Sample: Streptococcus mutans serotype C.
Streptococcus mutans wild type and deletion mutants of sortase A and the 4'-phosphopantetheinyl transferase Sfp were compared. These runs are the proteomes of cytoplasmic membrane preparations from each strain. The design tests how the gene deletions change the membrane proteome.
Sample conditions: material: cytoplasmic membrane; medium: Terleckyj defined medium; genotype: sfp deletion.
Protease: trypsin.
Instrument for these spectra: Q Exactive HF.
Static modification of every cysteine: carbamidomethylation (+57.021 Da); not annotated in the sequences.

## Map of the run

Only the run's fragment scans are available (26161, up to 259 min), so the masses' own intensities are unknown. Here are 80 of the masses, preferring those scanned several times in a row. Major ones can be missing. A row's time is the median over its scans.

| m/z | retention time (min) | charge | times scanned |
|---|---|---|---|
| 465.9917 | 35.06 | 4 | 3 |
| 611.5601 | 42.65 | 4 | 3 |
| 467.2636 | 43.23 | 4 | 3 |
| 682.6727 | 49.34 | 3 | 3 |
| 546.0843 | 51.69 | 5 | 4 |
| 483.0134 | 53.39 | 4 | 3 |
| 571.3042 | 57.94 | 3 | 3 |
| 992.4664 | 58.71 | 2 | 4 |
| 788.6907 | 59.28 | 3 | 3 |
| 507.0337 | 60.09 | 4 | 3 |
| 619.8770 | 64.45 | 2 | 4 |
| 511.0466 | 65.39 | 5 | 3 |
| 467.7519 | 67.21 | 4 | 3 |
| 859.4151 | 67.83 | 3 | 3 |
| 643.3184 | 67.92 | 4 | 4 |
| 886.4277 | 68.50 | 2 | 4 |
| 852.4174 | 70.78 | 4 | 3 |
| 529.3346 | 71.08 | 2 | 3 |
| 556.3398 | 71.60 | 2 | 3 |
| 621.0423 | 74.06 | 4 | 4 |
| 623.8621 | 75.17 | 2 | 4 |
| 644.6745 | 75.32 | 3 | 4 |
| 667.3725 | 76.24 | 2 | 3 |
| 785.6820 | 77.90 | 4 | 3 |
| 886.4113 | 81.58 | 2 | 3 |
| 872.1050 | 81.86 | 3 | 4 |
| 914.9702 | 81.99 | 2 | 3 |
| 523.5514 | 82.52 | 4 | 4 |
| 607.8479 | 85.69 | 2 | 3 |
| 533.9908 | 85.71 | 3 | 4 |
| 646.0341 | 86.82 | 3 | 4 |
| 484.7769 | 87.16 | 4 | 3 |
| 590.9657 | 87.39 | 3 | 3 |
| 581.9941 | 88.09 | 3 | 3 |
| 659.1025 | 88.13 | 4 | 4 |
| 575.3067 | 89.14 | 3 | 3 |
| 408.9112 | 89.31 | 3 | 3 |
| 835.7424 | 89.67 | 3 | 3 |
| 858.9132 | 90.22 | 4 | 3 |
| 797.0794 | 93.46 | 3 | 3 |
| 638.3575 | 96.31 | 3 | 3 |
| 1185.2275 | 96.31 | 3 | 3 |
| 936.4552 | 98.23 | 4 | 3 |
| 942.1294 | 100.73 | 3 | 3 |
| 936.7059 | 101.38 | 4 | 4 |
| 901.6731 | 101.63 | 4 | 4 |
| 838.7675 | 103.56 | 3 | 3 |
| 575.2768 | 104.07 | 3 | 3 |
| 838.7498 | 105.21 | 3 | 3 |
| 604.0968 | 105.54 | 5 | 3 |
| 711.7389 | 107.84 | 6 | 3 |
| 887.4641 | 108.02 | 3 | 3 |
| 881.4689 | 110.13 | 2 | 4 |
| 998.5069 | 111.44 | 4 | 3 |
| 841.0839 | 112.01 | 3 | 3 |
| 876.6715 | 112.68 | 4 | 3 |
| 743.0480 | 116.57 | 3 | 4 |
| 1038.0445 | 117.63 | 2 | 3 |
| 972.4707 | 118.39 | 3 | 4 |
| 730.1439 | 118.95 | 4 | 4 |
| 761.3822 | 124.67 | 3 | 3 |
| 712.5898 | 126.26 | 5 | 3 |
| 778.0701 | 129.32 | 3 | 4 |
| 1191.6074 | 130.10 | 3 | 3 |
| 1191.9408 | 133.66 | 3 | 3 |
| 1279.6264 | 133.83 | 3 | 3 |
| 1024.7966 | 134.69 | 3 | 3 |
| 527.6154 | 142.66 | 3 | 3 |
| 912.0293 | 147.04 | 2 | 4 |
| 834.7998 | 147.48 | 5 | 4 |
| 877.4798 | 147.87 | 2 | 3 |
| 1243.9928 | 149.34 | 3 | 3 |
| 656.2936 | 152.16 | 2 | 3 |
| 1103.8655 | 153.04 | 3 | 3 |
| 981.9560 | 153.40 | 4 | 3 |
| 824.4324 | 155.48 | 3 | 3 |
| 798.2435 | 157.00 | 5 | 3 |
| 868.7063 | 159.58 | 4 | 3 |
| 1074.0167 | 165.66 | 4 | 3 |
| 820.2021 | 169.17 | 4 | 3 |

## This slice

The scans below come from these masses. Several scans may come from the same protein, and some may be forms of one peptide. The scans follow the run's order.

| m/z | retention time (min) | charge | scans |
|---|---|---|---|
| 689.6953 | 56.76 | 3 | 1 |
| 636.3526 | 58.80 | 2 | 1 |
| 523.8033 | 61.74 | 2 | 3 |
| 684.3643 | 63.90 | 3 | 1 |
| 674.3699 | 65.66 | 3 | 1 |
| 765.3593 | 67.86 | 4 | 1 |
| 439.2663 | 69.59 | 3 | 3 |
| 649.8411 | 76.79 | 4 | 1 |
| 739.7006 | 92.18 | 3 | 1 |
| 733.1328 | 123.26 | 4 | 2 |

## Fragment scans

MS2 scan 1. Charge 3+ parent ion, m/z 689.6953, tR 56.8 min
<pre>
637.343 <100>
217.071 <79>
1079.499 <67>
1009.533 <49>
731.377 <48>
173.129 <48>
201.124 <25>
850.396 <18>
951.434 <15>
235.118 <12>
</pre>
Call: KNM(+15.99)IEVPMVGTTIPHEVR
Match probability: 0.60
Peak annotations: {"PH internal": 235.118, "y5": 637.343, "b6": 731.377, "y9": 1009.533}

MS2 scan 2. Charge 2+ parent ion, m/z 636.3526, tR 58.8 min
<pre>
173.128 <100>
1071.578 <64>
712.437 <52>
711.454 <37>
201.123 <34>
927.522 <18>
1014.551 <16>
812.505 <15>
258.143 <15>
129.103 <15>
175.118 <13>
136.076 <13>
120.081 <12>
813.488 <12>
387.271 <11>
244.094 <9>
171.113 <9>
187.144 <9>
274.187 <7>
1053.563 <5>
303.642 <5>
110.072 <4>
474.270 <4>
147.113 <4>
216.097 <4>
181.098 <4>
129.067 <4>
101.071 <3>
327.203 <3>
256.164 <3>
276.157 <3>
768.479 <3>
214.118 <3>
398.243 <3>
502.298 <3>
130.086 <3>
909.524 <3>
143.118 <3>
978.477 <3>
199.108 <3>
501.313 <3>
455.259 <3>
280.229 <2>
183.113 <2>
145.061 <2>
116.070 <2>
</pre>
Call: SLGSN(+0.98)TPINIVR
Match probability: 0.75
Runners-up: SLGSNTPIN(+0.98)IVR (prob. 0.25)
Peak annotations for the first candidate: {"LG-CO internal": 143.118, "GS internal": 145.061, "LG internal": 171.113, "a2": 173.128, "y1": 175.118, "TP-H2O internal": 181.098, "b2-H2O": 183.113, "TP internal": 199.108, "b2": 201.123, "b3": 258.143, "y2": 274.187, "NIV internal": 327.203, "y3": 387.271, "y7-NH3++": 398.243, "y8-H2O++": 455.259, "y4": 501.313, "y6": 711.454, "y7": 812.505, "y8-H2O": 909.524, "y8": 927.522, "y9": 1014.551, "y10-H2O": 1053.563, "y10": 1071.578}

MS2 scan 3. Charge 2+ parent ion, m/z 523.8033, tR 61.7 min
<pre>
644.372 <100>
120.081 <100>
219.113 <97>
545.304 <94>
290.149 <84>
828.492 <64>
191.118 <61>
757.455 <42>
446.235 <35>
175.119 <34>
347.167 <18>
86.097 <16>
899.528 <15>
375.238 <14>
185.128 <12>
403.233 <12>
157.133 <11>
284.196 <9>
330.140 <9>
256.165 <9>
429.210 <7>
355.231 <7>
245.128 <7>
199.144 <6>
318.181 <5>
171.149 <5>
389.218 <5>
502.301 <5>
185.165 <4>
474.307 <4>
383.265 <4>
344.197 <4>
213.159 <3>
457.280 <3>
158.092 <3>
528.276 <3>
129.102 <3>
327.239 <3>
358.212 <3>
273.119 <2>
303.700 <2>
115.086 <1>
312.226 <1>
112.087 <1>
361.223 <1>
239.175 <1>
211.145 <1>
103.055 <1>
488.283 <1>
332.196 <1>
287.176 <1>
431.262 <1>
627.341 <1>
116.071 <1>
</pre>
Call: FAALVVVGDR
Match probability: 0.99
Peak annotations: {"L/I immonium": 86.097, "R-NH3 immonium": 112.087, "F immonium": 120.081, "AL-CO internal": 157.133, "y1-NH3": 158.092, "VV-CO internal": 171.149, "y1": 175.119, "AL internal": 185.128, "LV-CO internal": 185.165, "a2": 191.118, "VV internal": 199.144, "LV internal": 213.159, "b2": 219.113, "AAL internal": 256.165, "y2-NH3": 273.119, "ALV internal": 284.196, "b3": 290.149, "LVV internal": 312.226, "y3-NH3": 330.140, "y3": 347.167, "AALV internal": 355.231, "a4": 375.238, "ALVV internal": 383.265, "b4": 403.233, "y4-NH3": 429.210, "y4": 446.235, "a5": 474.307, "b5": 502.301, "y5-NH3": 528.276, "y5": 545.304, "y6-NH3": 627.341, "y6": 644.372, "b8": 757.455, "y8": 828.492, "y9": 899.528}

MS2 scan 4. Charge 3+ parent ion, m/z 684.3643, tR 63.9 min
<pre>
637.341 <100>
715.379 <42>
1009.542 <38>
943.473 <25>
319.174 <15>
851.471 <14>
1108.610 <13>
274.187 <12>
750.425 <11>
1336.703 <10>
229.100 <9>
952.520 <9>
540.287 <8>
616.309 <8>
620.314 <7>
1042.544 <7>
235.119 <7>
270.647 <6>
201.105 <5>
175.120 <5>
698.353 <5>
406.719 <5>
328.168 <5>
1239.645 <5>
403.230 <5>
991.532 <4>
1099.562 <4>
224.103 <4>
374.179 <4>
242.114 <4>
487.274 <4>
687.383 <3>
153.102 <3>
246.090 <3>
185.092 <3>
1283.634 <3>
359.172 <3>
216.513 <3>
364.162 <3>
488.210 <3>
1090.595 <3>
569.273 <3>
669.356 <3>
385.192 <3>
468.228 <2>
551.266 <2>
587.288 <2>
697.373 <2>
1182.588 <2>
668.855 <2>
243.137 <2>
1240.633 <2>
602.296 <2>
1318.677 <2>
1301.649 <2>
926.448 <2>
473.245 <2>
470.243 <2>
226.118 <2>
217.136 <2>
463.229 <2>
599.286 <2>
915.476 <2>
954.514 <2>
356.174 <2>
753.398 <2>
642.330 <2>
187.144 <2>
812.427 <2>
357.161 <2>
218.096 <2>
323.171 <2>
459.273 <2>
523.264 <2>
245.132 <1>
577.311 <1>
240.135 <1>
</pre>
Call: KNMIEVPMVGTTIPHEVR
Match probability: 0.99
Peak annotations: {"y1": 175.120, "PM-CO internal": 201.105, "MI-CO internal": 217.136, "NM-CO internal": 218.096, "b2-NH3": 226.118, "PM internal": 229.100, "PH internal": 235.119, "MI internal": 245.132, "NM internal": 246.090, "y4++": 270.647, "y2": 274.187, "y5++": 319.174, "VPM internal": 328.168, "b3-H2O": 356.174, "b3-NH3": 357.161, "NMI internal": 359.172, "PHE internal": 364.162, "PMVG internal": 385.192, "y3": 403.230, "b7++": 406.719, "a4": 459.273, "PHEV internal": 463.229, "b4-NH3": 470.243, "MIEV internal": 473.245, "b4": 487.274, "y4-NH3": 523.264, "y4": 540.287, "PMVGTT internal": 587.288, "b5-NH3": 599.286, "b5": 616.309, "y5-NH3": 620.314, "y5": 637.341, "b12-H2O++": 642.330, "y12++": 668.855, "y12++ M+1": 669.356, "a6": 687.383, "b6-H2O": 697.373, "b6-NH3": 698.353, "b6": 715.379, "y6": 750.425, "b7": 812.427, "y7": 851.471, "a8": 915.476, "b8-NH3": 926.448, "b8": 943.473, "y8": 952.520, "y9-H2O": 991.532, "y9": 1009.542, "b9": 1042.544, "y10-H2O": 1090.595, "b10": 1099.562, "y10": 1108.610, "b11-H2O": 1182.588, "y11": 1239.645, "b12": 1301.649, "y12": 1336.703}

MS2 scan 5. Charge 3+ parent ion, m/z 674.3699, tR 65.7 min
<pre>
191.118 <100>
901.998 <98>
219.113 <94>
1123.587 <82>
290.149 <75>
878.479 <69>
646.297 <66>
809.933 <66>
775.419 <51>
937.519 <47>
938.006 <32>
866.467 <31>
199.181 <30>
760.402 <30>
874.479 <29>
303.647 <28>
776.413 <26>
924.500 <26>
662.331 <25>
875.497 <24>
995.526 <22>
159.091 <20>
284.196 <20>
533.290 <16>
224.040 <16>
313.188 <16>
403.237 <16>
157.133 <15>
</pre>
Against scan 3, the neutral mass is about 974.50 Da heavier. Recurring here: that scan's b2, b3 and b4.
Call: FAALVVVGDRN(+0.98)GRVGFGTGK
Match probability: 0.85
Peak annotations: {"a2": 191.118, "b2": 219.113, "ALV internal": 284.196, "b3": 290.149, "b4": 403.237, "y15++": 760.402, "y16++": 809.933, "y17++": 866.467, "y9": 878.479, "y18++": 901.998, "y19++": 937.519, "b19++": 938.006}

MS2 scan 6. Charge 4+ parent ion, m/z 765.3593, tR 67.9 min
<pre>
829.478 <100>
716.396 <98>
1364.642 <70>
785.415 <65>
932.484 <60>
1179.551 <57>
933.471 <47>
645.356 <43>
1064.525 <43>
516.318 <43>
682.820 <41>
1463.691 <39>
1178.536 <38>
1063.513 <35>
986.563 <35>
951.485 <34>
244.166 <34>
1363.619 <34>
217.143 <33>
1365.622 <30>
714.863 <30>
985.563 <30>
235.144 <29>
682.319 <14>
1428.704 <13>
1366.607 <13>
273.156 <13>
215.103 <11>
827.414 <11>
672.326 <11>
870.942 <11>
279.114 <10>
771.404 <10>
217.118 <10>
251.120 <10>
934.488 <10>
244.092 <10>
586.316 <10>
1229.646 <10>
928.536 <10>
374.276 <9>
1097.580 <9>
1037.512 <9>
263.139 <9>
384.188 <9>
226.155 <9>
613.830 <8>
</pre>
Call: VYYSNENDGFEAQISDFKGYNQDKVK
Match probability: 0.90
Peak annotations: {"a2": 235.144, "b2": 263.139, "y3": 374.276, "y10++": 613.830, "y12++": 714.863, "y13++": 771.404, "y15++": 870.942, "y8-H2O": 933.471, "y8": 951.485, "y18++": 1037.512, "y12": 1428.704}

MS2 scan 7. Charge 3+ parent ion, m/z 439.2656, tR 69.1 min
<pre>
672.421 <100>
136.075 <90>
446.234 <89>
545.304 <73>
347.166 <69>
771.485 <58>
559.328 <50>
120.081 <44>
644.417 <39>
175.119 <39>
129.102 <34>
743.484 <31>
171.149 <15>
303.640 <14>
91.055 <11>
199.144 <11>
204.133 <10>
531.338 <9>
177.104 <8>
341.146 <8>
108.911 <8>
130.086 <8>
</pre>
Relative to scan 3, this peptide measures about 269.18 Da heavier. Shared peaks include scan 3's y1, y3, y4 and y5. Moved by the same mass: scan 3's b3 to 559.328 (b5 here), b4 to 672.421 (b6 here), b5 to 771.485 (b7 here).
Call: LRFAALVVVGDR
Match probability: 0.99
Peak annotations: {"F immonium": 120.081, "VV-CO internal": 171.149, "y1": 175.119, "VV internal": 199.144, "y3": 347.166, "y4": 446.234, "a5": 531.338, "y5": 545.304, "b5": 559.328, "b6": 672.421, "b7": 771.485}

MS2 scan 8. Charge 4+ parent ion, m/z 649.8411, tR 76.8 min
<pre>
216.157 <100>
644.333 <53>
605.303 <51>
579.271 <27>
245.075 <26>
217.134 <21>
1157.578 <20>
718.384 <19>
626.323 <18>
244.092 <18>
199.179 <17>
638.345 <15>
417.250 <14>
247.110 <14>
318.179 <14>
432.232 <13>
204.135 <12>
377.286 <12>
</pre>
Call: AVRDTTIDGLDIHKDDILGMVNGK
Match probability: 0.90
Peak annotations: {"y2": 204.135, "y3": 318.179, "y4": 417.250, "y6": 605.303, "b6-H2O": 626.323, "b6": 644.333, "y7": 718.384, "b11": 1157.578}

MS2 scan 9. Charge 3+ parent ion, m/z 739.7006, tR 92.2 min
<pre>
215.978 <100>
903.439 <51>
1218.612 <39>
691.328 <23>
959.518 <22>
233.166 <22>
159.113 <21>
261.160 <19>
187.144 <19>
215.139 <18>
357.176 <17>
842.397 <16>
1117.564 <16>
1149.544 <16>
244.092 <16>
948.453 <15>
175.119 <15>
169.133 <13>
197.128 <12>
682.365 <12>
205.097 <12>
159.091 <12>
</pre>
Call: ELENINELINSGSLTEEQGK
Match probability: 0.60
Peak annotations: {"a2": 215.139, "y6": 691.328, "b7": 842.397, "y9": 948.453, "y11": 1149.544}

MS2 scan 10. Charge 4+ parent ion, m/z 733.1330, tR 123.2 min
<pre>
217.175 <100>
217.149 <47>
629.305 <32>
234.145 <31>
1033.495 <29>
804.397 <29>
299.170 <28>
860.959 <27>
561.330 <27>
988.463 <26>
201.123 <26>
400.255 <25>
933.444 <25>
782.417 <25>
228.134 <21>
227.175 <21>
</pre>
Call: KEVKPEKIYDTFLEYLENEVLDSK
Match probability: 0.60
Peak annotations: {"y2": 234.145, "y5": 561.330, "y7": 804.397, "b14++": 860.959, "y8": 933.444}

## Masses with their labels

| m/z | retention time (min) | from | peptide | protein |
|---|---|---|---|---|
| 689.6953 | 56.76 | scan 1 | KNM(+15.99)IEVPMVGTTIPHEVR (uncertain) | rpsE, if the peptide is right |
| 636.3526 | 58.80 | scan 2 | SLGSN(+0.98)TPINIVR (site uncertain) | rpsE |
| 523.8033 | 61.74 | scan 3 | FAALVVVGDR | rpsE |
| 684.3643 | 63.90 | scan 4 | KNMIEVPMVGTTIPHEVR | rpsE |
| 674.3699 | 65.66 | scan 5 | FAALVVVGDRN(+0.98)GRVGFGTGK | rpsE |
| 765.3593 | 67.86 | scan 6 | VYYSNENDGFEAQISDFKGYNQDKVK | DUF4947 domain-containing protein (A0AAX1K200) |
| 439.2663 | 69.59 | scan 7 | LRFAALVVVGDR | rpsE |
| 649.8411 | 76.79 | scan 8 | AVRDTTIDGLDIHKDDILGMVNGK | DAK2 domain-containing protein (A0AAX1K0X4) |
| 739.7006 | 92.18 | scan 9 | ELENINELINSGSLTEEQGK (uncertain) | DUF4947 domain-containing protein (A0AAX1K200), if the peptide is right |
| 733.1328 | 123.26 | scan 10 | KEVKPEKIYDTFLEYLENEVLDSK (uncertain) | Knr4/Smi1-like domain-containing protein (Q8DV31), if the peptide is right |

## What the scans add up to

- Scans 2, 3, 4, 5 and 7: 5 peptides of Small ribosomal subunit protein uS5 (rpsE, P59125). These scans cover residues 30-51, 68-85 and 126-137 of its 164 residues. Scan 1 may belong here too.